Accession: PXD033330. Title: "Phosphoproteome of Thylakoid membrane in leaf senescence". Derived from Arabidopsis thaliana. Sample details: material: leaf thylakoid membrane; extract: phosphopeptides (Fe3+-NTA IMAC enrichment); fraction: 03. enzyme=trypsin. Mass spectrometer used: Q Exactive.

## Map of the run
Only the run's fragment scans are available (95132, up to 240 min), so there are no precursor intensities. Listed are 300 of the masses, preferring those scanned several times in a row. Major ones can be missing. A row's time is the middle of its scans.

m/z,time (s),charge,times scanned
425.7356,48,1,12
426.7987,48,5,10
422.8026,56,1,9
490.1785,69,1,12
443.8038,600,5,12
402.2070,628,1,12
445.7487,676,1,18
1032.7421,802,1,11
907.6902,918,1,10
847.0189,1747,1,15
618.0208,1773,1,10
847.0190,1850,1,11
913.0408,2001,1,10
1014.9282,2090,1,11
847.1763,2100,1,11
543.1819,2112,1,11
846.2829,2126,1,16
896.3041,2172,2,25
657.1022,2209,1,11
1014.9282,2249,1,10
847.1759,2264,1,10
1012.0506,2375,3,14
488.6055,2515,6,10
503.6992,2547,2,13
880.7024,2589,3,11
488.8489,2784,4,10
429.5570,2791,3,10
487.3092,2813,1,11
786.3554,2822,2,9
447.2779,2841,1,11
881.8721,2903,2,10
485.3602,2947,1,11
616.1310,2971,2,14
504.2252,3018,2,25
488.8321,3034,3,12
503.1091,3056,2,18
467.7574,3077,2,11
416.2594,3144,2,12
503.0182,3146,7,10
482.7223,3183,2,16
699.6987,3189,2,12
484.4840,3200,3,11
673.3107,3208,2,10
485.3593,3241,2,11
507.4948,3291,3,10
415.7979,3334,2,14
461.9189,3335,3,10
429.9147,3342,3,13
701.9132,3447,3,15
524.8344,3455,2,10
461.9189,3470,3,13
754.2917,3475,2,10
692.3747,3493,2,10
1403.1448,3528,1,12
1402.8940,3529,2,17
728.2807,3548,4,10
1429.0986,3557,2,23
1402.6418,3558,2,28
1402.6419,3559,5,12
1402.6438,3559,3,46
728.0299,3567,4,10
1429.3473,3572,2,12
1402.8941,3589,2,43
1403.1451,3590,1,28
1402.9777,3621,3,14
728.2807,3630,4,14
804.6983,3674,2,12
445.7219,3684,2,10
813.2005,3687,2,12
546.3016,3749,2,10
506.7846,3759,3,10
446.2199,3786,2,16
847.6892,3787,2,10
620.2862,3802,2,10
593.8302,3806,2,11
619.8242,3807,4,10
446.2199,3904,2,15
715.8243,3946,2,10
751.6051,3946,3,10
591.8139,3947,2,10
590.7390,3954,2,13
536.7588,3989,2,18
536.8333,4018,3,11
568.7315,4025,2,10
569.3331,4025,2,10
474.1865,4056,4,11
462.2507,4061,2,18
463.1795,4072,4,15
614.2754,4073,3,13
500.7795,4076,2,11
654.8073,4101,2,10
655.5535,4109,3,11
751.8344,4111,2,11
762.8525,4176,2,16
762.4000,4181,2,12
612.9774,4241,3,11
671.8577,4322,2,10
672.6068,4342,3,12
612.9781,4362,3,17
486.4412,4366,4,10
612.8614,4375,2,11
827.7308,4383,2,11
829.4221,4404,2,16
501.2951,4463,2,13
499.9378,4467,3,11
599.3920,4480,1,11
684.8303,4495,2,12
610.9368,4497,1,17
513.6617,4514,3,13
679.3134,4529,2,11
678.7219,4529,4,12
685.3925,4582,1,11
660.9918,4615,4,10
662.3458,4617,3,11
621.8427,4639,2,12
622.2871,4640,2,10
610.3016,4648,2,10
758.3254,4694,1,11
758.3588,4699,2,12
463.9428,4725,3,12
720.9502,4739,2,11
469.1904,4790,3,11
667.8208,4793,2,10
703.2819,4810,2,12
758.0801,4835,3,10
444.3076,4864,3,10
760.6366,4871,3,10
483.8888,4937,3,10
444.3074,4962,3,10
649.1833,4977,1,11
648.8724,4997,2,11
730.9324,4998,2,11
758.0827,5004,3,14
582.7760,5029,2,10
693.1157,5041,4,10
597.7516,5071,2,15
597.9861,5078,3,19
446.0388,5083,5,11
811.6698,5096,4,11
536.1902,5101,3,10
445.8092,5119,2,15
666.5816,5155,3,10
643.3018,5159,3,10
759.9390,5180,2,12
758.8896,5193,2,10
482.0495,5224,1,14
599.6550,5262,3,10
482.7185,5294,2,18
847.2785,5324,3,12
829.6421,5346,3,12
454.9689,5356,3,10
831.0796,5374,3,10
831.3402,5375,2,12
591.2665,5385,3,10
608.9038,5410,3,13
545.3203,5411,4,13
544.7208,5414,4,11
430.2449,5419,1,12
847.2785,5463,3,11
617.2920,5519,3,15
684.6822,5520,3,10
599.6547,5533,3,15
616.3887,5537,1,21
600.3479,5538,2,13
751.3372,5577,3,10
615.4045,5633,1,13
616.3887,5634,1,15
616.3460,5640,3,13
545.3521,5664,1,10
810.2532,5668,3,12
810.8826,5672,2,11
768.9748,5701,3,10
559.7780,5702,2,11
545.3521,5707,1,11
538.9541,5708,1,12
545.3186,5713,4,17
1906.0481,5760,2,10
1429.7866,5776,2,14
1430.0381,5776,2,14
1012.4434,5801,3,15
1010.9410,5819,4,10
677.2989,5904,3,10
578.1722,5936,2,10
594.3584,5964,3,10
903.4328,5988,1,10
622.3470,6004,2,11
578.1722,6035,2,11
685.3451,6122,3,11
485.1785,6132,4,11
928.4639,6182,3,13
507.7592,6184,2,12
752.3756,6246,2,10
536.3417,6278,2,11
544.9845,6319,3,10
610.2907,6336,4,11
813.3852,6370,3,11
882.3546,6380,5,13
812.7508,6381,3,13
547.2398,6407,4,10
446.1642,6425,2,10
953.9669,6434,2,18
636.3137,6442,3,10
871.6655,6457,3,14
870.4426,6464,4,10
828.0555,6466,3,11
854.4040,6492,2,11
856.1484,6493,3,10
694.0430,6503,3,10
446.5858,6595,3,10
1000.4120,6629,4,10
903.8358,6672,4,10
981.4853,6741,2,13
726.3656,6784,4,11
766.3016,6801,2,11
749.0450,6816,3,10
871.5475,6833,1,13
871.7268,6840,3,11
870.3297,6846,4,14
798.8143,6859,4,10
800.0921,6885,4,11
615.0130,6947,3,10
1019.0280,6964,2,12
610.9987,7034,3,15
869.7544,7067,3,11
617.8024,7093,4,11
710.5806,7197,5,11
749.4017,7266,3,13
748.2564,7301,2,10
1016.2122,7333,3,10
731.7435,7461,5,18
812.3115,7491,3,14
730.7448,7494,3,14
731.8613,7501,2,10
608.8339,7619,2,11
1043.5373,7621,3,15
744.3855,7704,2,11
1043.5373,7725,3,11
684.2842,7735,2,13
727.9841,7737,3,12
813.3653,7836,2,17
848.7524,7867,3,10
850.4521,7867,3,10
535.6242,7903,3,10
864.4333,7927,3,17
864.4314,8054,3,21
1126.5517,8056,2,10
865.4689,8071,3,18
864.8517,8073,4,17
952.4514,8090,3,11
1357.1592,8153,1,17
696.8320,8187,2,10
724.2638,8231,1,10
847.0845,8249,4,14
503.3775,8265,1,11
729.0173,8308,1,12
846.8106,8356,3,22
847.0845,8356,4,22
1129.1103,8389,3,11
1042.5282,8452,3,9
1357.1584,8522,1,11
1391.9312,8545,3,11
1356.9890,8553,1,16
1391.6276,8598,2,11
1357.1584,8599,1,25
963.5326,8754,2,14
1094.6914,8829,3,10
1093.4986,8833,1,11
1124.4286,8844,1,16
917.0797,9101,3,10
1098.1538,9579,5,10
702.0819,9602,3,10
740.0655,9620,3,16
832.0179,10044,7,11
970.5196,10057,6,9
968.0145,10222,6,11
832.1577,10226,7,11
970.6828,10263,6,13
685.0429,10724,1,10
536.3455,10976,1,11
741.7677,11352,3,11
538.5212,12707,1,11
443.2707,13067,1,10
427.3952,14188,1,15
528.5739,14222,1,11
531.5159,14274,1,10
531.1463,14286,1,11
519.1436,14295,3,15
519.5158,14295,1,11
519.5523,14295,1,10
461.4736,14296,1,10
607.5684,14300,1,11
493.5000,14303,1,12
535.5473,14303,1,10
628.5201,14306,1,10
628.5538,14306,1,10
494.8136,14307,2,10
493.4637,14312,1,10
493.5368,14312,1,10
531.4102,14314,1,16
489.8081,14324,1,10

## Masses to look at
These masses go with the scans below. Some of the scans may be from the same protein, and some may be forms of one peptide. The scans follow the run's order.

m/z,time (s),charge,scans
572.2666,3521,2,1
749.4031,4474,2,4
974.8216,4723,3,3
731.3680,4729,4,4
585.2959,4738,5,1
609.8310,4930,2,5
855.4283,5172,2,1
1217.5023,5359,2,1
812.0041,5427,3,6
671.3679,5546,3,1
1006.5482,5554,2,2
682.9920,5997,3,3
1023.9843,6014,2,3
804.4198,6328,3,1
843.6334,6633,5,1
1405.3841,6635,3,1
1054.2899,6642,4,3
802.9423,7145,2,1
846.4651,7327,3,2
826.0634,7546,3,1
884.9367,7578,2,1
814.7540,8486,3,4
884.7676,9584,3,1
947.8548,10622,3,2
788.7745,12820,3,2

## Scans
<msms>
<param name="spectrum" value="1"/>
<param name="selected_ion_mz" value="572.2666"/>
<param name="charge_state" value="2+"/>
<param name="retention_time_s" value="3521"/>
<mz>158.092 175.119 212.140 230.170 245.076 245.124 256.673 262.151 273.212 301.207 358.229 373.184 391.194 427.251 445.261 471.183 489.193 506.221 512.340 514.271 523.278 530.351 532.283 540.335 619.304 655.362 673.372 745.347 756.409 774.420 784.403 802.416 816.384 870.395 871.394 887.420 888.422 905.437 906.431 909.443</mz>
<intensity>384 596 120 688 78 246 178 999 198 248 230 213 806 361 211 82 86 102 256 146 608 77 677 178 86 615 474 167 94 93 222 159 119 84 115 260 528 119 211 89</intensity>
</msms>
What each peak is:
175.119 → y1 +R
262.151 → y2 +S
391.194 → y3 +E
506.221 → y4 +D
619.304 → y5 +I
301.207 → b1 +[+229.1629]-A
358.229 → b2 +G
158.092 → y1-NH3
245.124 → y2-NH3
373.184 → y3-H2O
489.193 → y4-NH3
745.347 → y7-H3PO4
427.251 → b3-H3PO4
540.335 → b4-H3PO4
655.362 → b5-H3PO4
784.403 → b6-H3PO4
273.212 → a1
523.278 → precursor-H3PO4++
245.076 → internal DE
230.170 → cleaved tag
Putative peptide: [+229.1629]-AGS[+79.9663]IDESR [99%]
Protein: Eukaryotic translation initiation factor 4B2 (EIF4B2, Q9SAD7)

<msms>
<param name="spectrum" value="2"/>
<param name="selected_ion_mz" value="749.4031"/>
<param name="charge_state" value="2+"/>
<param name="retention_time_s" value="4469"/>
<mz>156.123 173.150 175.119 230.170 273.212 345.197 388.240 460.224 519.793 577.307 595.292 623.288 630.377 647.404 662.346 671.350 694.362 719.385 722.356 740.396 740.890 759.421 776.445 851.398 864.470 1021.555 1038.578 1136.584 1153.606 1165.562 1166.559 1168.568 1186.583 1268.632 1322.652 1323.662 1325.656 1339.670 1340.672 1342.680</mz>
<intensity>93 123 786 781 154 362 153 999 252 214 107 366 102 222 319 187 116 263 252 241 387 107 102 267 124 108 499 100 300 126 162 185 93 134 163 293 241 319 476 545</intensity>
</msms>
What each peak is:
175.119 → y1 +R
647.404 → y3 +K[+229.1629]D
776.445 → y4 +E
1038.578 → y6 +YV
519.793 → y6++
1153.606 → y7 +D
577.307 → y7++
345.197 → b1 +[+229.1629]-D
460.224 → b2 +D
623.288 → b3 +Y
722.356 → b4 +V
851.398 → b5 +E
662.346 → b7++ +K[+229.1629]D
630.377 → y3-NH3
759.421 → y4-NH3
1021.555 → y6-NH3
1136.584 → y7-NH3
595.292 → a3
694.362 → a4
740.396 → precursor-H2O++
740.890 → precursor-NH3++
230.170 → cleaved tag
Putative peptide: [+229.1629]-DDYVEK[+229.1629]DR [99%]
Protein: Ribulose bisphosphate carboxylase large chain (rbcL, O03042)

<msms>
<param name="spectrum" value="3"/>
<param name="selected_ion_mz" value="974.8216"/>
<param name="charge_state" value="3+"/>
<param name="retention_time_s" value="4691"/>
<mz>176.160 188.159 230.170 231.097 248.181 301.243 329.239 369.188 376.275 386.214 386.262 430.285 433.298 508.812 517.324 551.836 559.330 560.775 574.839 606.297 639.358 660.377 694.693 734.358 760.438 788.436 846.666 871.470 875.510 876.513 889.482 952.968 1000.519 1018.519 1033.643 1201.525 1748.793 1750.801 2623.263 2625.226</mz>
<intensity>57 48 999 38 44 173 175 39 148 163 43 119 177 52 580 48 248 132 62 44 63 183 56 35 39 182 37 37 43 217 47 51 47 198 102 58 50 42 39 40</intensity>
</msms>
What each peak is:
376.275 → y1 +K[+229.1629]
433.298 → y2 +G
1033.643 → y5 +NK[+229.1629]E
517.324 → y5++
574.839 → y6++ +D
639.358 → y7++ +E
952.968 → y13++
329.239 → b1 +[+229.1629]-V
430.285 → b2 +T
559.330 → b3 +E
660.377 → b4 +T
788.436 → b5 +Q
889.482 → b6 +T
1018.519 → b7 +E
508.812 → y5-NH3++
871.470 → b6-H2O
1000.519 → b7-H2O
301.243 → a1
760.438 → a5
231.097 → internal TE
230.170 → cleaved tag
Putative peptide: [+229.1629]-VTETQTEPEGNDDEDNK[+229.1629]EGK[+229.1629] [99%]
Protein: Probable zinc metalloprotease EGY2, chloroplastic (EGY2, Q9FFK3)

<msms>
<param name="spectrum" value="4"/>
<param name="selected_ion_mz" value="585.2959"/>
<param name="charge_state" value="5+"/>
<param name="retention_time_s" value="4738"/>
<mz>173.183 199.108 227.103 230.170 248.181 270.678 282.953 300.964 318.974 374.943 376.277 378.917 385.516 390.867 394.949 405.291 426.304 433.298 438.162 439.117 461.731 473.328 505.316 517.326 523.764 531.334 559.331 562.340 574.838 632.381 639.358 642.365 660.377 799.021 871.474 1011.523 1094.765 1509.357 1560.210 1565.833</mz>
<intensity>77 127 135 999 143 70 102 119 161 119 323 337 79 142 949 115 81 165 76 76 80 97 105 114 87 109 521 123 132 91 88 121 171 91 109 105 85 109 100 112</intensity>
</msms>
Same neutral mass as scan 3, in a different charge state. The peaks in common include scan 3's b3, b4, y1, y2, y5++, y6++ and y7++.
What each peak is:
376.277 → y1 +K[+229.1629]
433.298 → y2 +G
562.340 → y3 +E
517.326 → y5++ +NK[+229.1629]
574.838 → y6++ +D
639.358 → y7++ +E
559.331 → b3 +[+229.1629]-VTE
660.377 → b4 +T
642.365 → b4-H2O
871.474 → b6-H2O
531.334 → a3
632.381 → a4
230.170 → cleaved tag
Putative peptide: [+229.1629]-VTETQTEPEGNDDEDNK[+229.1629]EGK[+229.1629] [90%]
Protein: Probable zinc metalloprotease EGY2, chloroplastic (EGY2, Q9FFK3)

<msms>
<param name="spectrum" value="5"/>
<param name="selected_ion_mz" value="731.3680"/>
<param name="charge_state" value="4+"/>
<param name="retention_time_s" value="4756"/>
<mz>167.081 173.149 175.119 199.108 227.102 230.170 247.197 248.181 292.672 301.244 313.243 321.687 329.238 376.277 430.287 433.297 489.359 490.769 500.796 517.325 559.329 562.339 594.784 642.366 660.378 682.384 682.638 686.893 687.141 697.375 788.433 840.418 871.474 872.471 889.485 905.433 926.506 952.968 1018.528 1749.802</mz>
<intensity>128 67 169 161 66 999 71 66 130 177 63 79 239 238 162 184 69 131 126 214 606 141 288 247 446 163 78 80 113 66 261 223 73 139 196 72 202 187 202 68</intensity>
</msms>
The same neutral mass as scan 3, at another charge. Shared peaks include scan 3's b4, b5, b6, b7, y1, y2, y5++ and y13++.
What each peak is:
376.277 → y1 +K[+229.1629]
433.297 → y2 +G
562.339 → y3 +E
517.325 → y5++ +NK[+229.1629]
952.968 → y13++
329.238 → b1 +[+229.1629]-V
430.287 → b2 +T
559.329 → b3 +E
660.378 → b4 +T
788.433 → b5 +Q
889.485 → b6 +T
1018.528 → b7 +E
642.366 → b4-H2O
871.474 → b6-H2O
301.244 → a1
199.108 → internal EP-CO
227.102 → internal EP
230.170 → cleaved tag
Putative peptide: [+229.1629]-VTETQTEPEGNDDEDNK[+229.1629]EGK[+229.1629] [99%]
Protein: Probable zinc metalloprotease EGY2, chloroplastic (EGY2, Q9FFK3)

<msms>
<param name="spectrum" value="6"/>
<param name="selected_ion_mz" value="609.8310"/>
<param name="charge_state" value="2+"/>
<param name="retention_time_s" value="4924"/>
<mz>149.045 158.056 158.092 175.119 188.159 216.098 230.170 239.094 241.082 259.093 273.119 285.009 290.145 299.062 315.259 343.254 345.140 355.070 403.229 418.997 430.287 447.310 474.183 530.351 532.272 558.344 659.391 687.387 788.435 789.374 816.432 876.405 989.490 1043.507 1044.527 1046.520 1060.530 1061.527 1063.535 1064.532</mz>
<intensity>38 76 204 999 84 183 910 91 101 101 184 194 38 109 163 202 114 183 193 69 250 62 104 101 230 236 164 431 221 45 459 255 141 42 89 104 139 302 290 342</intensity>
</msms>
What each peak is:
175.119 → y1 +R
290.145 → y2 +D
403.229 → y3 +I
532.272 → y4 +E
789.374 → y6 +QE
876.405 → y7 +S
343.254 → b1 +[+229.1629]-L
430.287 → b2 +S
558.344 → b3 +Q
687.387 → b4 +E
816.432 → b5 +E
158.092 → y1-NH3
273.119 → y2-NH3
315.259 → a1
530.351 → a3
659.391 → a4
788.435 → a5
216.098 → internal SQ
241.082 → internal EE-H2O
259.093 → internal EE
345.140 → internal SQE
474.183 → internal SQEE
230.170 → cleaved tag
Putative peptide: [+229.1629]-LSQEEIDR [99%]
Protein: Heat shock 70 kDa protein BIP1 (BIP1, Q9LKR3) (or a close relative)

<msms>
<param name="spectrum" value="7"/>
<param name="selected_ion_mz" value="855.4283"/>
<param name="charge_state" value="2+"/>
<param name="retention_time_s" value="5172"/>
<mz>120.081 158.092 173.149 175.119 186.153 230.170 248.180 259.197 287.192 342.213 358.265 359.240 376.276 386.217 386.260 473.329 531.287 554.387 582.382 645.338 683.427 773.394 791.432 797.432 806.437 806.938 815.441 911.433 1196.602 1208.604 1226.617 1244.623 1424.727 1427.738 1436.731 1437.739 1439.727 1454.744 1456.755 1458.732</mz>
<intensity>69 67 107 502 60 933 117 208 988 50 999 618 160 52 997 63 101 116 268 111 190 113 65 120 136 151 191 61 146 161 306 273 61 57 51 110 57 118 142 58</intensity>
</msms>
What each peak is:
175.119 → y1 +R
359.240 → y3 +AL
531.287 → y5 +GD
645.338 → y6 +N
773.394 → y7 +Q
287.192 → b1 +[+229.1629]-G
386.260 → b2 +V
582.382 → b4 +PV
683.427 → b5 +T
158.092 → y1-NH3
342.213 → y3-NH3
1226.617 → y12-H3PO4
259.197 → a1
358.265 → a2
554.387 → a4
806.437 → precursor-H3PO4++
230.170 → cleaved tag
806.938 → precursor-H3PO4++ 13C
Putative peptide: [+229.1629]-GVPVTSS[+79.9663]QNGDALR [40%]; [+229.1629]-GVPVTS[+79.9663]SQNGDALR [40%]; [+229.1629]-GVPVT[+79.9663]SSQNGDALR [15%]
Same sequence; the site is what is uncertain.
Protein: Lipid phosphate phosphatase 1 (LPP1, Q9ZU49)

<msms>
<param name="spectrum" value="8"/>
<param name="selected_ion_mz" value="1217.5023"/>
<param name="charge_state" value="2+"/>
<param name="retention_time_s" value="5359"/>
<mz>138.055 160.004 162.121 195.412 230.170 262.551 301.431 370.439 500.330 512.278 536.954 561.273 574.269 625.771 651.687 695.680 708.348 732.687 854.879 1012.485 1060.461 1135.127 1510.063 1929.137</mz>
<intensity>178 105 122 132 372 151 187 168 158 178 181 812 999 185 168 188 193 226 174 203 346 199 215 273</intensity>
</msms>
What each peak is:
574.269 → y8
1060.461 → y12
561.273 → b3 +[+229.1629]-DTD
708.348 → b4 +F
230.170 → cleaved tag
Putative peptide: [+229.1629]-DTDFSAES[+79.9663]PDLEEDGGGGGGGR [30%]; [+229.1629]-DTDFS[+79.9663]AESPDLEEDGGGGGGGR [25%]
Same sequence; the site is what is uncertain.
Protein: Probable transcription factor At5g28040 (At5g28040, F4K5T4), if the peptide is right

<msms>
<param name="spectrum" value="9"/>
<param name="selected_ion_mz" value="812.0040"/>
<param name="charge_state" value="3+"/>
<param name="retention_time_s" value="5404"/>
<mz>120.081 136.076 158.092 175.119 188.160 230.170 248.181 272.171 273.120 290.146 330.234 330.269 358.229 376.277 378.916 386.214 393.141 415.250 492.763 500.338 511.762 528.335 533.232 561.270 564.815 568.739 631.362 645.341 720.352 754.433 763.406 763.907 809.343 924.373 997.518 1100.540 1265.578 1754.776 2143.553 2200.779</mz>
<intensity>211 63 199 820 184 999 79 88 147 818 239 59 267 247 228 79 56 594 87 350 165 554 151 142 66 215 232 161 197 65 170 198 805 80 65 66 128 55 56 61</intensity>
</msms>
What each peak is:
175.119 → y1 +R
561.270 → b3 +[+229.1629]-DTD
158.092 → y1-NH3
120.081 → Imm-F
230.170 → cleaved tag
Putative peptide: [+229.1629]-DTDFS[+79.9663]AESPDLEEDGGGGGGGR [45%]; [+229.1629]-DTDFSAES[+79.9663]PDLEEDGGGGGGGR [10%]
Same sequence; the site is what is uncertain.
Protein: Probable transcription factor At5g28040 (At5g28040, F4K5T4), if the peptide is right

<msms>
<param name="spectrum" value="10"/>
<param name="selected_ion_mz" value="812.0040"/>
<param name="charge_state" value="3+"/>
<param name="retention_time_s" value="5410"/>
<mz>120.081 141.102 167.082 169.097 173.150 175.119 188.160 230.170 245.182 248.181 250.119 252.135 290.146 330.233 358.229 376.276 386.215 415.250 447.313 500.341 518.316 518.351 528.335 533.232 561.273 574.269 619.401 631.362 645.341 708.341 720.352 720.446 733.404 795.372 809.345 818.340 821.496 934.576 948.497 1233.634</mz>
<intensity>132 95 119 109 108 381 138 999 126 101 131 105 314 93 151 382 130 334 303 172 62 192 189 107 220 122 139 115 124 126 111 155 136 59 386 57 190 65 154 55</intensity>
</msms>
What each peak is:
175.119 → y1 +R
574.269 → y8
818.340 → y10 +ED
561.273 → b3 +[+229.1629]-DTD
708.341 → b4 +F
795.372 → b5 +S
120.081 → Imm-F
230.170 → cleaved tag
Putative peptide: [+229.1629]-DTDFSAES[+79.9663]PDLEEDGGGGGGGR [85%]
Protein: Probable transcription factor At5g28040 (At5g28040, F4K5T4)

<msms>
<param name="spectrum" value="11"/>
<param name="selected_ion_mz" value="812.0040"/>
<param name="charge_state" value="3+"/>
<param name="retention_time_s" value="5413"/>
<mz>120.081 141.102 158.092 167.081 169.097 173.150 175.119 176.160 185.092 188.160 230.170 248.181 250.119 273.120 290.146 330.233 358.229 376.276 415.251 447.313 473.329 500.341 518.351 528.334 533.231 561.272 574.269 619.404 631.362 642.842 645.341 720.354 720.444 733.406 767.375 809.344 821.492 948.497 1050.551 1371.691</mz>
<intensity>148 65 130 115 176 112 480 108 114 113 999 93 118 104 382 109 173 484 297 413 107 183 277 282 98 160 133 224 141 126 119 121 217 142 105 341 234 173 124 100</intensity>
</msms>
What each peak is:
175.119 → y1 +R
574.269 → y8
561.272 → b3 +[+229.1629]-DTD
158.092 → y1-NH3
120.081 → Imm-F
230.170 → cleaved tag
Putative peptide: [+229.1629]-DTDFS[+79.9663]AESPDLEEDGGGGGGGR [45%]; [+229.1629]-DTDFSAES[+79.9663]PDLEEDGGGGGGGR [15%]
Same sequence; the site is what is uncertain.
Protein: Probable transcription factor At5g28040 (At5g28040, F4K5T4), if the peptide is right

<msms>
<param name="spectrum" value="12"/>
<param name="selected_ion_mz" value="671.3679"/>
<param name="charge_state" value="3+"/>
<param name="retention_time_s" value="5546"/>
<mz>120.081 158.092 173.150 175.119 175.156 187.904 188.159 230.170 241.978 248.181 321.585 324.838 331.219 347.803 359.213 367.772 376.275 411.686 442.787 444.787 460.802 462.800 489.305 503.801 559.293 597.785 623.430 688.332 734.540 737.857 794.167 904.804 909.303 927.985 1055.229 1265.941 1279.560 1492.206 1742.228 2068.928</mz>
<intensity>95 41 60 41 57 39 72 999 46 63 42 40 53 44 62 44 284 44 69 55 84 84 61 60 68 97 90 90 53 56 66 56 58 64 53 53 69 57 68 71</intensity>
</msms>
What each peak is:
376.275 → y1 +K[+229.1629]
489.305 → y4++ +EDK[+229.1629]
359.213 → b1 +[+229.1629]-E
559.293 → b3 +AE
688.332 → b4 +E
1279.560 → b9
331.219 → a1
120.081 → Imm-F
230.170 → cleaved tag
Putative peptide: [+229.1629]-EAEEFAEEDK[+229.1629]K[+229.1629] [99%]
Protein: Heat shock 70 kDa protein BIP1 (BIP1, Q9LKR3) (or a close relative)

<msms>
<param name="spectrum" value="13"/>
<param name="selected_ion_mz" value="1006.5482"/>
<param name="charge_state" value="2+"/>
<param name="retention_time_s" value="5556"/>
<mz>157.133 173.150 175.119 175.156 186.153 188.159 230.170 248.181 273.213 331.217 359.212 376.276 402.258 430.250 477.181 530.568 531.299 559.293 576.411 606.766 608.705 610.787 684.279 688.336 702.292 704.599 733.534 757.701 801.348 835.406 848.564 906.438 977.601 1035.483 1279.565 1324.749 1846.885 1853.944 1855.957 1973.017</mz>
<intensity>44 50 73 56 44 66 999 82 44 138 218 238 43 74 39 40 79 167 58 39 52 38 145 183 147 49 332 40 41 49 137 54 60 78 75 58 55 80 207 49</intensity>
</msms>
Same neutral mass as scan 12, at another charge and at about the same time. Shared peaks include that scan's b1, b3, b4, b9 and y1.
What each peak is:
376.276 → y1 +K[+229.1629]
733.534 → y2 +K[+229.1629]
848.564 → y3 +D
977.601 → y4 +E
1324.749 → y7 +FAE
359.212 → b1 +[+229.1629]-E
430.250 → b2 +A
559.293 → b3 +E
688.336 → b4 +E
835.406 → b5 +F
906.438 → b6 +A
1035.483 → b7 +E
1279.565 → b9 +ED
331.217 → a1
402.258 → a2
531.299 → a3
230.170 → cleaved tag
Putative peptide: [+229.1629]-EAEEFAEEDK[+229.1629]K[+229.1629] [99%]
Protein: Heat shock 70 kDa protein BIP1 (BIP1, Q9LKR3) (or a close relative)

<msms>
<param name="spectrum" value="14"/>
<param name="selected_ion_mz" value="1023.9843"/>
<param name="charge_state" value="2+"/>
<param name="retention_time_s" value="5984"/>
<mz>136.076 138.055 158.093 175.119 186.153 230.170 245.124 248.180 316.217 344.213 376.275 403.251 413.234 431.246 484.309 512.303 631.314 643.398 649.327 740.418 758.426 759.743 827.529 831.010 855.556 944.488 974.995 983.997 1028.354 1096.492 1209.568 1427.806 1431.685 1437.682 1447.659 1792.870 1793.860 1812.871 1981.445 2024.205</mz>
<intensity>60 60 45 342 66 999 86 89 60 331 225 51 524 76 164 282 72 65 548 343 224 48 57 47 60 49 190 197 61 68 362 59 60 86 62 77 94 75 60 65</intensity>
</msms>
What each peak is:
175.119 → y1 +R
649.327 → y6
1096.492 → y11
1209.568 → y12 +L
1437.682 → y14 +LD
344.213 → b1 +[+229.1629]-N
158.093 → y1-NH3
245.124 → y2-NH3
631.314 → y6-H2O
413.234 → b2-H3PO4
512.303 → b3-H3PO4
740.418 → b5-H3PO4
316.217 → a1
974.995 → precursor-H3PO4++
230.170 → cleaved tag
Putative peptide: [+229.1629]-NS[+79.9663]VLDLTSSGDQTSASR [90%]
Protein: C2 and GRAM domain-containing protein At1g03370 (At1g03370, Q9ZVT9)

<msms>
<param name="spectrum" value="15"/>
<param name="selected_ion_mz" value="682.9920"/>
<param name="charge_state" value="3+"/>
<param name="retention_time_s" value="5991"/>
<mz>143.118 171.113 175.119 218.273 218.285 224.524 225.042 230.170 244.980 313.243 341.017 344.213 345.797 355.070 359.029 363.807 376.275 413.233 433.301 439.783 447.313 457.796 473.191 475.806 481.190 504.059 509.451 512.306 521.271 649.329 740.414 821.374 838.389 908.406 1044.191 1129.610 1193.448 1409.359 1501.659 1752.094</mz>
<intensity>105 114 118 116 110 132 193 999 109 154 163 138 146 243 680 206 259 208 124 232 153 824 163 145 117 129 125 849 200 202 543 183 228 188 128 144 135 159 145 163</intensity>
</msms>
The same neutral mass as scan 14, in a different charge state and at about the same time. The peaks in common include that scan's b1, y1 and y6.
What each peak is:
175.119 → y1 +R
521.271 → y5
649.329 → y6 +Q
821.374 → y8 +GD
908.406 → y9 +S
344.213 → b1 +[+229.1629]-N
838.389 → b5
413.233 → b2-H3PO4
512.306 → b3-H3PO4
740.414 → b5-H3PO4
230.170 → cleaved tag
Putative peptide: [+229.1629]-NS[+79.9663]VLDLTSSGDQTSASR [99%]
Protein: C2 and GRAM domain-containing protein At1g03370 (At1g03370, Q9ZVT9)

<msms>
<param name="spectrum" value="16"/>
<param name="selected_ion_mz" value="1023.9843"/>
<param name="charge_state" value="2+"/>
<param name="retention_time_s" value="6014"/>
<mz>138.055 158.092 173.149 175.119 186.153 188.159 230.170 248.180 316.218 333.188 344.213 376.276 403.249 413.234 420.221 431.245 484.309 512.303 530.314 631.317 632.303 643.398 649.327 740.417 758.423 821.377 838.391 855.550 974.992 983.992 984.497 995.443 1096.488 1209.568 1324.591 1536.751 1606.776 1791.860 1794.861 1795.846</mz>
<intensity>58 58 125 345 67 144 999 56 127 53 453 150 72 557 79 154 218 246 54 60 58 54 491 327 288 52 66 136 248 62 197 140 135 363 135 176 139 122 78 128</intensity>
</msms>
The same precursor as scan 14. Recurring here: scan 14's b1, y1, y6, y11 and y12.
What each peak is:
175.119 → y1 +R
333.188 → y3 +AS
420.221 → y4 +S
649.327 → y6 +QT
821.377 → y8 +GD
995.443 → y10 +SS
1096.488 → y11 +T
1209.568 → y12 +L
1324.591 → y13 +D
1536.751 → y15 +VL
344.213 → b1 +[+229.1629]-N
838.391 → b5
158.092 → y1-NH3
631.317 → y6-H2O
632.303 → y6-NH3
413.234 → b2-H3PO4
512.303 → b3-H3PO4
740.417 → b5-H3PO4
316.218 → a1
974.992 → precursor-H3PO4++
230.170 → cleaved tag
Putative peptide: [+229.1629]-NS[+79.9663]VLDLTSSGDQTSASR [99%]
Protein: C2 and GRAM domain-containing protein At1g03370 (At1g03370, Q9ZVT9)

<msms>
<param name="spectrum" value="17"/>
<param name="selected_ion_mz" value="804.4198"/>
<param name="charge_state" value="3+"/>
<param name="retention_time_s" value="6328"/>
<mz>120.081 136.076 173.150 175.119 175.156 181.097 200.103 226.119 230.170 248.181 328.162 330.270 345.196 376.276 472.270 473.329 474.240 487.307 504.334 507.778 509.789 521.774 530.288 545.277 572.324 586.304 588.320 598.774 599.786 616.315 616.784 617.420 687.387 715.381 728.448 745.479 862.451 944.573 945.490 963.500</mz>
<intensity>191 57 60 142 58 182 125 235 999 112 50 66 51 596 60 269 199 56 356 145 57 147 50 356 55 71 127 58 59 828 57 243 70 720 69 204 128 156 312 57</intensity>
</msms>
What each peak is:
376.276 → y1 +K[+229.1629]
504.334 → y2 +Q
617.420 → y3 +L
745.479 → y4 +Q
944.573 → y6 +AQ
345.196 → b1 +[+229.1629]-D
474.240 → b2 +E
545.277 → b3 +A
616.315 → b4 +A
715.381 → b5 +V
862.451 → b6 +F
487.307 → y2-NH3
728.448 → y4-NH3
945.490 → b7-H3PO4
588.320 → a4
687.387 → a5
200.103 → internal QA
226.119 → internal PQ
328.162 → internal QAQ
120.081 → Imm-F
230.170 → cleaved tag
Putative peptide: [+229.1629]-DEAAVFT[+79.9663]PQAQAQQLQK[+229.1629] [99%]
Protein: Probable serine/threonine-protein kinase PBL8 (PBL8, Q8GXZ3)

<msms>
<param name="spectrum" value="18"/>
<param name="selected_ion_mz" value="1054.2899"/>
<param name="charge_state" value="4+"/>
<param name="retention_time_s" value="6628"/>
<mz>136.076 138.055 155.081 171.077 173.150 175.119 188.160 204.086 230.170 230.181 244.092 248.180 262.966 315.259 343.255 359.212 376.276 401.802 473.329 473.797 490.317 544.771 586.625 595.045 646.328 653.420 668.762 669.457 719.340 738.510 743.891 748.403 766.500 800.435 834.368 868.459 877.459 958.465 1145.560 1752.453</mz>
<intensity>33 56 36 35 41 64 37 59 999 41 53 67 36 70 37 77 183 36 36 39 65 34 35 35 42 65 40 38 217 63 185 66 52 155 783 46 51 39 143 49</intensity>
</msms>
What each peak is:
376.276 → y1 +K[+229.1629]
490.317 → y2 +N
748.403 → y4 +EE
1145.560 → y8
359.212 → b1 +[+229.1629]-E
719.340 → b5
834.368 → b6 +D
743.891 → b10++
800.435 → b11++ +I
155.081 → internal PG
244.092 → internal NE
653.420 → internal PPTK[+229.1629]
766.500 → internal PPTK[+229.1629]I
230.170 → cleaved tag
Putative peptide: [+229.1629]-ESSADDPPTK[+229.1629]IPTELNSQSTVVNEAPGNEEENK[+229.1629] [90%]
Protein: Probable zinc metalloprotease EGY2, chloroplastic (EGY2, Q9FFK3)

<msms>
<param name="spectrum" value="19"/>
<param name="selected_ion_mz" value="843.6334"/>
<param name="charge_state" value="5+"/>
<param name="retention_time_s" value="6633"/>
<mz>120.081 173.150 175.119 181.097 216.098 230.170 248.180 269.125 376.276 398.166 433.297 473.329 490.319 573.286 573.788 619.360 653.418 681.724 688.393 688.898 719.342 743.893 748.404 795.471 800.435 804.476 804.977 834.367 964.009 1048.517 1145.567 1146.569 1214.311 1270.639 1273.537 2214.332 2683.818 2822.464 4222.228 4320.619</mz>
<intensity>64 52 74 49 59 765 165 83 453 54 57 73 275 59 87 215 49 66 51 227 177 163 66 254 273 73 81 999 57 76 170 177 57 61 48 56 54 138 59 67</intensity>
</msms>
Same neutral mass as scan 18, at another charge and at about the same time. Recurring here: scan 18's b5, b6, b10++, b11++, y1, y2, y4 and y8.
What each peak is:
376.276 → y1 +K[+229.1629]
490.319 → y2 +N
619.360 → y3 +E
748.404 → y4 +E
1048.517 → y7 +GNE
1145.567 → y8 +P
573.286 → y8++
719.342 → b5
834.367 → b6 +D
743.893 → b10++
800.435 → b11++ +I
964.009 → b14++ +PTE
1270.639 → b20-NH3++
216.098 → internal SQ
269.125 → internal PGN
398.166 → internal PGNE
653.418 → internal PPTK[+229.1629]
230.170 → cleaved tag
1146.569 → y8 13C
Putative peptide: [+229.1629]-ESSADDPPTK[+229.1629]IPTELNSQSTVVNEAPGNEEENK[+229.1629] [90%]
Protein: Probable zinc metalloprotease EGY2, chloroplastic (EGY2, Q9FFK3)

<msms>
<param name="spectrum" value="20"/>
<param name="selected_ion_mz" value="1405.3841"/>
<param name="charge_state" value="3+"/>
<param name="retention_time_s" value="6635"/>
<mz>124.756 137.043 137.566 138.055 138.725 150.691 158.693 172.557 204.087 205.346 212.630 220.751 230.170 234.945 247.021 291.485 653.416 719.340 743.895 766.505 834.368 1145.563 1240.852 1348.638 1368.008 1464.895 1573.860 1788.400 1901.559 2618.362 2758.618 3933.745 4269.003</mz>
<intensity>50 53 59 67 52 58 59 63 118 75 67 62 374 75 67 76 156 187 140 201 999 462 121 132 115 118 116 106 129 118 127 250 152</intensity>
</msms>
The same neutral mass as scan 18, in a different charge state and at about the same time. Shared peaks include scan 18's b5, b6, b10++ and y8.
What each peak is:
1145.563 → y8
719.340 → b5
834.368 → b6 +D
743.895 → b10++
653.416 → internal PPTK[+229.1629]
766.505 → internal PPTK[+229.1629]I
230.170 → cleaved tag
Putative peptide: [+229.1629]-ESSADDPPTK[+229.1629]IPTELNSQSTVVNEAPGNEEENK[+229.1629] [60%]
Protein: Probable zinc metalloprotease EGY2, chloroplastic (EGY2, Q9FFK3), if the peptide is right

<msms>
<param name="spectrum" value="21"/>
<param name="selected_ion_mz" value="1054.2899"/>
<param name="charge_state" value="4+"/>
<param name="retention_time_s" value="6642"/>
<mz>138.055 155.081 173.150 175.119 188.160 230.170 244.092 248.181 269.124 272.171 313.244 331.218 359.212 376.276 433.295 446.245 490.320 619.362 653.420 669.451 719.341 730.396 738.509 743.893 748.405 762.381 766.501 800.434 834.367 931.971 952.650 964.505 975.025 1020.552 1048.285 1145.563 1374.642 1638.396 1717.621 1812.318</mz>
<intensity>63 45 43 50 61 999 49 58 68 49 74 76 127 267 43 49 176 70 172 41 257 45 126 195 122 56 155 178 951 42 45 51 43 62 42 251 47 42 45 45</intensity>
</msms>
Same precursor as scan 18 and at about the same time. Shared peaks include that scan's b5, b6, b10++, b11++, y1, y2, y4 and y8.
What each peak is:
376.276 → y1 +K[+229.1629]
490.320 → y2 +N
619.362 → y3 +E
748.405 → y4 +E
1145.563 → y8
359.212 → b1 +[+229.1629]-E
446.245 → b2 +S
719.341 → b5 +SAD
834.367 → b6 +D
743.893 → b10++
800.434 → b11++ +I
1020.552 → b15++
730.396 → y4-H2O
331.218 → a1
155.081 → internal PG
244.092 → internal NE
269.124 → internal PGN
653.420 → internal PPTK[+229.1629]
669.451 → internal PTK[+229.1629]I
766.501 → internal PPTK[+229.1629]I
230.170 → cleaved tag
Putative peptide: [+229.1629]-ESSADDPPTK[+229.1629]IPTELNSQSTVVNEAPGNEEENK[+229.1629] [90%]
Protein: Probable zinc metalloprotease EGY2, chloroplastic (EGY2, Q9FFK3)

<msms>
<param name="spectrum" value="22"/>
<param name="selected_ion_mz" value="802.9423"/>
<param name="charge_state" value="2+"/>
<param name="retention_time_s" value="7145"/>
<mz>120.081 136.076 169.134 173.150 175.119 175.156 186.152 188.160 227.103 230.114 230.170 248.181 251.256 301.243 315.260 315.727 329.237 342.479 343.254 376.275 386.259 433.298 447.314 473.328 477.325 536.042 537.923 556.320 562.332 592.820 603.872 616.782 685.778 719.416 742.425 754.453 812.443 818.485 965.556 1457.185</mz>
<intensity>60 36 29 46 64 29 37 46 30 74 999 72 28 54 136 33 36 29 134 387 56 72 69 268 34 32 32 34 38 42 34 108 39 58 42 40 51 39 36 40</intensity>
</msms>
What each peak is:
376.275 → y1 +K[+229.1629]
473.328 → y2 +P
343.254 → b1 +[+229.1629]-L
719.416 → b5
818.485 → b6 +V
965.556 → b7 +F
315.260 → a1
120.081 → Imm-F
230.170 → cleaved tag
Putative peptide: [+229.1629]-LTTSSVFS[+79.9663]PK[+229.1629] [99%]
Protein: Calmodulin-binding protein 60 D (CBP60D, Q0WVV6)

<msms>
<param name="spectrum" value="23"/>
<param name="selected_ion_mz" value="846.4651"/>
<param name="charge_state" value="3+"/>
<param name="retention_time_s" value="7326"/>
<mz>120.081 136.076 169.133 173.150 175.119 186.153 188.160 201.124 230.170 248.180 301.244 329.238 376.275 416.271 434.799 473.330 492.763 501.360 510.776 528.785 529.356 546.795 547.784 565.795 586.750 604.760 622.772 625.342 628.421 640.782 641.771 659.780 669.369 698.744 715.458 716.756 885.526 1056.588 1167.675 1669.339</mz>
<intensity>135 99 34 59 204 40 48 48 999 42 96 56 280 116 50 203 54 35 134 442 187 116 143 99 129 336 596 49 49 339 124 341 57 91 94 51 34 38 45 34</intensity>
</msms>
What each peak is:
175.119 → y1 +R
329.238 → b1 +[+229.1629]-V
416.271 → b2 +S
529.356 → b3 +L
628.421 → b4 +V
715.458 → b5 +S
669.369 → y7-H3PO4
885.526 → b7-H2O
301.244 → a1
501.360 → a3
230.170 → cleaved tag
Putative peptide: [+229.1629]-VSLVSTSPIDGQK[+229.1629]PGTS[+79.9663]GLR [40%]; [+229.1629]-VSLVSTSPIDGQK[+229.1629]PGT[+79.9663]SGLR [25%]; [+229.1629]-VSLVSTS[+79.9663]PIDGQK[+229.1629]PGTSGLR [20%]; [+229.1629]-VSLVST[+79.9663]SPIDGQK[+229.1629]PGTSGLR [5%]
Same sequence; the site is what is uncertain.
Protein: Probable phosphoglucomutase, cytoplasmic 2 (At1g70730, Q9SGC1)

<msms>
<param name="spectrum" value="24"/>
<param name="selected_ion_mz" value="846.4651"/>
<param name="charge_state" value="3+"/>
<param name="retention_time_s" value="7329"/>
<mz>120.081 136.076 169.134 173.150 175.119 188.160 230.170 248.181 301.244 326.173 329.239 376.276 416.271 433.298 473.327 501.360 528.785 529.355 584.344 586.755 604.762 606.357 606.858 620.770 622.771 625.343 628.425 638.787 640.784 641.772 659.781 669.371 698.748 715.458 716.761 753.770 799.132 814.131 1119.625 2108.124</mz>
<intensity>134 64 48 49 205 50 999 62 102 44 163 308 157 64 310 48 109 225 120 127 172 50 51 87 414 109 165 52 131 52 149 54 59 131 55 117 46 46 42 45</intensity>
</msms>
What each peak is:
175.119 → y1 +R
329.239 → b1 +[+229.1629]-V
416.271 → b2 +S
529.355 → b3 +L
628.425 → b4 +V
715.458 → b5 +S
669.371 → y7-H3PO4
606.357 → y10-H3PO4++
301.244 → a1
501.360 → a3
326.173 → internal PID
230.170 → cleaved tag
606.858 → y10-H3PO4++ 13C
Putative peptide: [+229.1629]-VSLVSTSPIDGQK[+229.1629]PGTS[+79.9663]GLR [50%]; [+229.1629]-VSLVSTSPIDGQK[+229.1629]PGT[+79.9663]SGLR [35%]
Same sequence; the site is what is uncertain.
Protein: Probable phosphoglucomutase, cytoplasmic 2 (At1g70730, Q9SGC1)

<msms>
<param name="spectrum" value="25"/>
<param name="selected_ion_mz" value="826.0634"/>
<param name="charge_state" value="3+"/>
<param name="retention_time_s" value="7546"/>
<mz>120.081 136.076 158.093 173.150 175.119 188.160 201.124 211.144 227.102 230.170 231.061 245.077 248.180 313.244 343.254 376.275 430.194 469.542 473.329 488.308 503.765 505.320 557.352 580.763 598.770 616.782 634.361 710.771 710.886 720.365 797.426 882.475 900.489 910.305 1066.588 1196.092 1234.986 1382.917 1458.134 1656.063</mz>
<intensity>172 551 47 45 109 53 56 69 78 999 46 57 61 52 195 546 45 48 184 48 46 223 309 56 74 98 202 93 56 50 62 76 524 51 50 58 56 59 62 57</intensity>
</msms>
What each peak is:
376.275 → y1 +K[+229.1629]
505.320 → y2 +E
634.361 → y3 +E
797.426 → y4 +Y
343.254 → b1 +[+229.1629]-I
557.352 → b3 +VD
900.489 → b6 +LDD
882.475 → b6-H2O
231.061 → internal DD
245.077 → internal DE
136.076 → Imm-Y
230.170 → cleaved tag
Putative peptide: [+229.1629]-IVDLDDYAADDDEYEEK[+229.1629] [90%]
Protein: NADPH--cytochrome P450 reductase 2 (ATR2, Q9SUM3)

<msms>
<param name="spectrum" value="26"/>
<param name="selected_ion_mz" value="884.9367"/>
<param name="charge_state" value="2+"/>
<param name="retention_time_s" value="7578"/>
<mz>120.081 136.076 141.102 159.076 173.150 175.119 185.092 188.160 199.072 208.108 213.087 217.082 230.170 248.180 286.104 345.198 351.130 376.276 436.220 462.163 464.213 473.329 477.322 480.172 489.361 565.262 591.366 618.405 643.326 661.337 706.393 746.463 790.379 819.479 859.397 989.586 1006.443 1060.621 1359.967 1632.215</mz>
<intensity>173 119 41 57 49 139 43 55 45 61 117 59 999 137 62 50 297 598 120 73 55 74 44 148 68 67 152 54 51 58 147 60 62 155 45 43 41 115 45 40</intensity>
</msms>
What each peak is:
376.276 → y1 +K[+229.1629]
477.322 → y2 +T
591.366 → y3 +N
706.393 → y4 +D
819.479 → y5 +L
989.586 → y7 +GI
1060.621 → y8 +A
217.082 → b2 +[+42.0106]-SS
199.072 → b2-H2O
286.104 → b3-H3PO4
230.170 → cleaved tag
Putative peptide: [+42.0106]-SSS[+79.9663]PDIAGILDNTK[+229.1629] [95%]
Protein: SAGA-associated factor 29 homolog A (SGF29A, Q8RXY6)

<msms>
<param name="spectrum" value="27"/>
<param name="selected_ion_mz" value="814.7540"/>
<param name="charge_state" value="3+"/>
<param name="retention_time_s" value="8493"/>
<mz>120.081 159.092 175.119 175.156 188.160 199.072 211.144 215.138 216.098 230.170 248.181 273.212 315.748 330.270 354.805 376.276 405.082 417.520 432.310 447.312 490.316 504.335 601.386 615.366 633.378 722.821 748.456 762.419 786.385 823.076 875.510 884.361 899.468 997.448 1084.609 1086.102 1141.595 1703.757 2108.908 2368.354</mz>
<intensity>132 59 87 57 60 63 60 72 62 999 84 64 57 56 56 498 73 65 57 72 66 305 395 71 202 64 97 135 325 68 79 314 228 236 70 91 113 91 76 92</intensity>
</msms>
What each peak is:
376.276 → y1 +K[+229.1629]
504.335 → y2 +Q
633.378 → y3 +E
762.419 → y4 +E
875.510 → y5 +L
884.361 → b6
997.448 → b7 +L
615.366 → y3-H2O
786.385 → b6-H3PO4
899.468 → b7-H3PO4
1141.595 → b9-H3PO4
216.098 → internal SQ
230.170 → cleaved tag
Putative peptide: [+229.1629]-GVS[+79.9663]DSELLELSQLEEQK[+229.1629] [50%]; [+229.1629]-GVSDS[+79.9663]ELLELSQLEEQK[+229.1629] [50%]
Same sequence; the site is what is uncertain.
Protein: Probable xyloglucan glycosyltransferase 5 (CSLC5, Q9SB75)

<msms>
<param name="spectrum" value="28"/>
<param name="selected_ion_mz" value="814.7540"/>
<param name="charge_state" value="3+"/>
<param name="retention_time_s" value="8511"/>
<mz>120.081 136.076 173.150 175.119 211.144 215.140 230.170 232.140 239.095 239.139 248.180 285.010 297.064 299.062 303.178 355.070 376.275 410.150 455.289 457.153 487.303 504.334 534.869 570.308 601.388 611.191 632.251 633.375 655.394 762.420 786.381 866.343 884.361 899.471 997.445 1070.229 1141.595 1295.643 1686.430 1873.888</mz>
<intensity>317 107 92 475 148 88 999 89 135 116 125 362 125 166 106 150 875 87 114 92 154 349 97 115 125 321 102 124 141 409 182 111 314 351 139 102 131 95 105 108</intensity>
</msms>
What each peak is:
376.275 → y1 +K[+229.1629]
504.334 → y2 +Q
633.375 → y3 +E
762.420 → y4 +E
884.361 → b6
997.445 → b7 +L
487.303 → y2-NH3
570.308 → b4-H3PO4
786.381 → b6-H3PO4
866.343 → b6-H2O
899.471 → b7-H3PO4
1141.595 → b9-H3PO4
230.170 → cleaved tag
Putative peptide: [+229.1629]-GVS[+79.9663]DSELLELSQLEEQK[+229.1629] [95%]
Protein: Probable xyloglucan glycosyltransferase 5 (CSLC5, Q9SB75)

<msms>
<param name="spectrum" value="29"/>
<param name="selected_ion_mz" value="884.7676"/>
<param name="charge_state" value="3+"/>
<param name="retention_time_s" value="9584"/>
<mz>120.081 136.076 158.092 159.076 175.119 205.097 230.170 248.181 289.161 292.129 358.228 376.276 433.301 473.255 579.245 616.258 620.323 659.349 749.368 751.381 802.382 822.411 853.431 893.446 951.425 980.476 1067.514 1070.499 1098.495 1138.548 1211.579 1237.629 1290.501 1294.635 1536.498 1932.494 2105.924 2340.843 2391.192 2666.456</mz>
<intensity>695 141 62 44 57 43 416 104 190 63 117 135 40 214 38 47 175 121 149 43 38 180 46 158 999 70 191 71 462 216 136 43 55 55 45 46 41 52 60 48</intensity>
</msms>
What each peak is:
175.119 → y1 +R
289.161 → y3 +GG
659.349 → y6 +QIE
822.411 → y7 +Y
893.446 → y8 +A
980.476 → y9 +S
1067.514 → y10 +S
1138.548 → y11 +A
1294.635 → y13 +GV
358.228 → b1 +[+229.1629]-Q
473.255 → b2 +D
620.323 → b3 +F
749.368 → b4 +E
951.425 → b6 +SD
1098.495 → b7 +F
1211.579 → b8 +I
158.092 → y1-NH3
1070.499 → a7
159.076 → internal AS
205.097 → internal FG
292.129 → internal YQ
120.081 → Imm-F
136.076 → Imm-Y
230.170 → cleaved tag
Putative peptide: [+229.1629]-QDFESDFIFGVASSAYQIEGGR [99%]
Protein: Myrosinase 2 (TGG2, Q9C5C2)

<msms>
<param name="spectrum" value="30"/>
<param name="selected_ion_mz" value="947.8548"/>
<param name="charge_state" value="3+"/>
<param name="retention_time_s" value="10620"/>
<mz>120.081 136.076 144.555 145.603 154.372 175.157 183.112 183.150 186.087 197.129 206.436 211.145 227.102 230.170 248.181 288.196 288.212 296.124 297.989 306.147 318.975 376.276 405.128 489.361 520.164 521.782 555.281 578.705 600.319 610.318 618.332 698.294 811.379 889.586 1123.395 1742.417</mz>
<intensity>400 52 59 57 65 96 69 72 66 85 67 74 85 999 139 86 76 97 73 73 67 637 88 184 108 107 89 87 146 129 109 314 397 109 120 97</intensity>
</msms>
What each peak is:
376.276 → y1 +K[+229.1629]
489.361 → y2 +L
889.586 → y6
698.294 → b4
811.379 → b5 +L
600.319 → b4-H3PO4
555.281 → a3
183.150 → internal LP-CO
186.087 → internal GQ
211.145 → internal LP
227.102 → internal PE
120.081 → Imm-F
230.170 → cleaved tag
Putative peptide: [+229.1629]-SS[+79.9663]VDLPESVGVFGQQISLSLLK[+229.1629] [40%]; [+229.1629]-S[+79.9663]SVDLPESVGVFGQQISLSLLK[+229.1629] [20%]
Same sequence; the site is what is uncertain.
Protein: Probable plastid-lipid-associated protein 3, chloroplastic (PAP3, O82291), if the peptide is right

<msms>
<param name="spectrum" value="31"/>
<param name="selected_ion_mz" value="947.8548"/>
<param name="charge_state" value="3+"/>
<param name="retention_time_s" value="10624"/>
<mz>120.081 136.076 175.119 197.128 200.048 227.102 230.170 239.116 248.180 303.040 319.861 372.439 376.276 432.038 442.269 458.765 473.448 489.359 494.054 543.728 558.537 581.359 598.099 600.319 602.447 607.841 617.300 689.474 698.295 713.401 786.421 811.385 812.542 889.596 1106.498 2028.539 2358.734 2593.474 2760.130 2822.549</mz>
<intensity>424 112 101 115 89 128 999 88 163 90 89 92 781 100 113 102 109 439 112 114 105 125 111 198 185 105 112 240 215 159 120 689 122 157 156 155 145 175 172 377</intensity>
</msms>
What each peak is:
376.276 → y1 +K[+229.1629]
489.359 → y2 +L
602.447 → y3 +L
689.474 → y4 +S
889.596 → y6 +SL
698.295 → b4
811.385 → b5 +L
600.319 → b4-H3PO4
713.401 → b5-H3PO4
1106.498 → b8-H2O
227.102 → internal PE
442.269 → internal QISL
120.081 → Imm-F
230.170 → cleaved tag
Putative peptide: [+229.1629]-SS[+79.9663]VDLPESVGVFGQQISLSLLK[+229.1629] [65%]; [+229.1629]-S[+79.9663]SVDLPESVGVFGQQISLSLLK[+229.1629] [25%]
Same sequence; the site is what is uncertain.
Protein: Probable plastid-lipid-associated protein 3, chloroplastic (PAP3, O82291)

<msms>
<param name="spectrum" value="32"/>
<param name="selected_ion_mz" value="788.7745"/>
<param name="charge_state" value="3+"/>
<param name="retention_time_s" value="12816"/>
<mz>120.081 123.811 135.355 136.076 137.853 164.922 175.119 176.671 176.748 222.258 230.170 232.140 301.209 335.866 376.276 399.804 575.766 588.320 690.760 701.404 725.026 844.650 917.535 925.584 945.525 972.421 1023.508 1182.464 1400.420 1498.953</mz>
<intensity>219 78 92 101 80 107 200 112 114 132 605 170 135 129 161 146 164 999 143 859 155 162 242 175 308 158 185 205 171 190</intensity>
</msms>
What each peak is:
175.119 → y1 +R
232.140 → y2 +G
1023.508 → y9
588.320 → b3 +[+229.1629]-QTE
701.404 → b4 +L
945.525 → b6 +PF
917.535 → a6
120.081 → Imm-F
230.170 → cleaved tag
Putative peptide: [+229.1629]-QTELPFLLAVEDVFSITGR [90%]
Protein: Elongation factor Tu, chloroplastic (TUFA, P17745)

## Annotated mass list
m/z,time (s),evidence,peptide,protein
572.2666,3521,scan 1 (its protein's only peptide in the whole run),[+229.1629]-AGS[+79.9663]IDESR,EIF4B2 (rests on one peptide)
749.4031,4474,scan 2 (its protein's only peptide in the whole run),[+229.1629]-DDYVEK[+229.1629]DR,rbcL (rests on one peptide)
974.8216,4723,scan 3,[+229.1629]-VTETQTEPEGNDDEDNK[+229.1629]EGK[+229.1629],EGY2
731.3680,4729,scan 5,[+229.1629]-VTETQTEPEGNDDEDNK[+229.1629]EGK[+229.1629],EGY2
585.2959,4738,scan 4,[+229.1629]-VTETQTEPEGNDDEDNK[+229.1629]EGK[+229.1629],EGY2
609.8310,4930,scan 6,[+229.1629]-LSQEEIDR,BIP1 (or a close relative)
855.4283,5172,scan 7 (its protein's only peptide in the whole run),[+229.1629]-GVPVTSS[+79.9663]QNGDALR (site uncertain),LPP1 (rests on one peptide)
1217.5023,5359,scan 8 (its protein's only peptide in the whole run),[+229.1629]-DTDFSAES[+79.9663]PDLEEDGGGGGGGR (only a guess),"At5g28040, if the peptide is right (rests on one peptide)"
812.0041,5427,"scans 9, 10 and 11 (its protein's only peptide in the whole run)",[+229.1629]-DTDFSAES[+79.9663]PDLEEDGGGGGGGR,At5g28040 (rests on one peptide)
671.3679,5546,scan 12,[+229.1629]-EAEEFAEEDK[+229.1629]K[+229.1629],BIP1 (or a close relative)
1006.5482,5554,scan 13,[+229.1629]-EAEEFAEEDK[+229.1629]K[+229.1629],BIP1 (or a close relative)
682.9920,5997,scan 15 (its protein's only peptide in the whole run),[+229.1629]-NS[+79.9663]VLDLTSSGDQTSASR,At1g03370 (rests on one peptide)
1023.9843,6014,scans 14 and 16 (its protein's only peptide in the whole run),[+229.1629]-NS[+79.9663]VLDLTSSGDQTSASR,At1g03370 (rests on one peptide)
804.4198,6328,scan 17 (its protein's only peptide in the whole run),[+229.1629]-DEAAVFT[+79.9663]PQAQAQQLQK[+229.1629],PBL8 (rests on one peptide)
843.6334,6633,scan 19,[+229.1629]-ESSADDPPTK[+229.1629]IPTELNSQSTVVNEAPGNEEENK[+229.1629],EGY2
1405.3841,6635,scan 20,[+229.1629]-ESSADDPPTK[+229.1629]IPTELNSQSTVVNEAPGNEEENK[+229.1629] (uncertain),"EGY2, if the peptide is right"
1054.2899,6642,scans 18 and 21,[+229.1629]-ESSADDPPTK[+229.1629]IPTELNSQSTVVNEAPGNEEENK[+229.1629],EGY2
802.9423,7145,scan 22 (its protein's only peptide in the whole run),[+229.1629]-LTTSSVFS[+79.9663]PK[+229.1629],CBP60D (rests on one peptide)
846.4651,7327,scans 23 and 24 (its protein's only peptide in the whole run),[+229.1629]-VSLVSTSPIDGQK[+229.1629]PGTS[+79.9663]GLR (site uncertain),At1g70730 (rests on one peptide)
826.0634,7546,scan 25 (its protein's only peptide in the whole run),[+229.1629]-IVDLDDYAADDDEYEEK[+229.1629],ATR2 (rests on one peptide)
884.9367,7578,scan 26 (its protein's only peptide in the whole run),[+42.0106]-SSS[+79.9663]PDIAGILDNTK[+229.1629],SGF29A (rests on one peptide)
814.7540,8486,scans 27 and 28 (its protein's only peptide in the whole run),[+229.1629]-GVS[+79.9663]DSELLELSQLEEQK[+229.1629],CSLC5 (rests on one peptide)
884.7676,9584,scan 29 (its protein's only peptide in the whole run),[+229.1629]-QDFESDFIFGVASSAYQIEGGR,TGG2 (rests on one peptide)
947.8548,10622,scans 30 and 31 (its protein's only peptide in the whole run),[+229.1629]-SS[+79.9663]VDLPESVGVFGQQISLSLLK[+229.1629] (site uncertain),PAP3 (rests on one peptide)
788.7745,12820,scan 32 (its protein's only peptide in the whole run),[+229.1629]-QTELPFLLAVEDVFSITGR,TUFA (rests on one peptide)

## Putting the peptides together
- Scans 3, 4, 5, 18, 19 and 21: 2 peptides of Probable zinc metalloprotease EGY2, chloroplastic (EGY2, Q9FFK3). These scans cover residues 65-117 of its 556 residues. Scan 20 may belong here too.
- Scans 6, 12 and 13: 2 peptides of Heat shock 70 kDa protein BIP1 (BIP1, Q9LKR3). These scans cover residues 541-548 and 552-562 of its 669 residues. Each could also come from a close relative.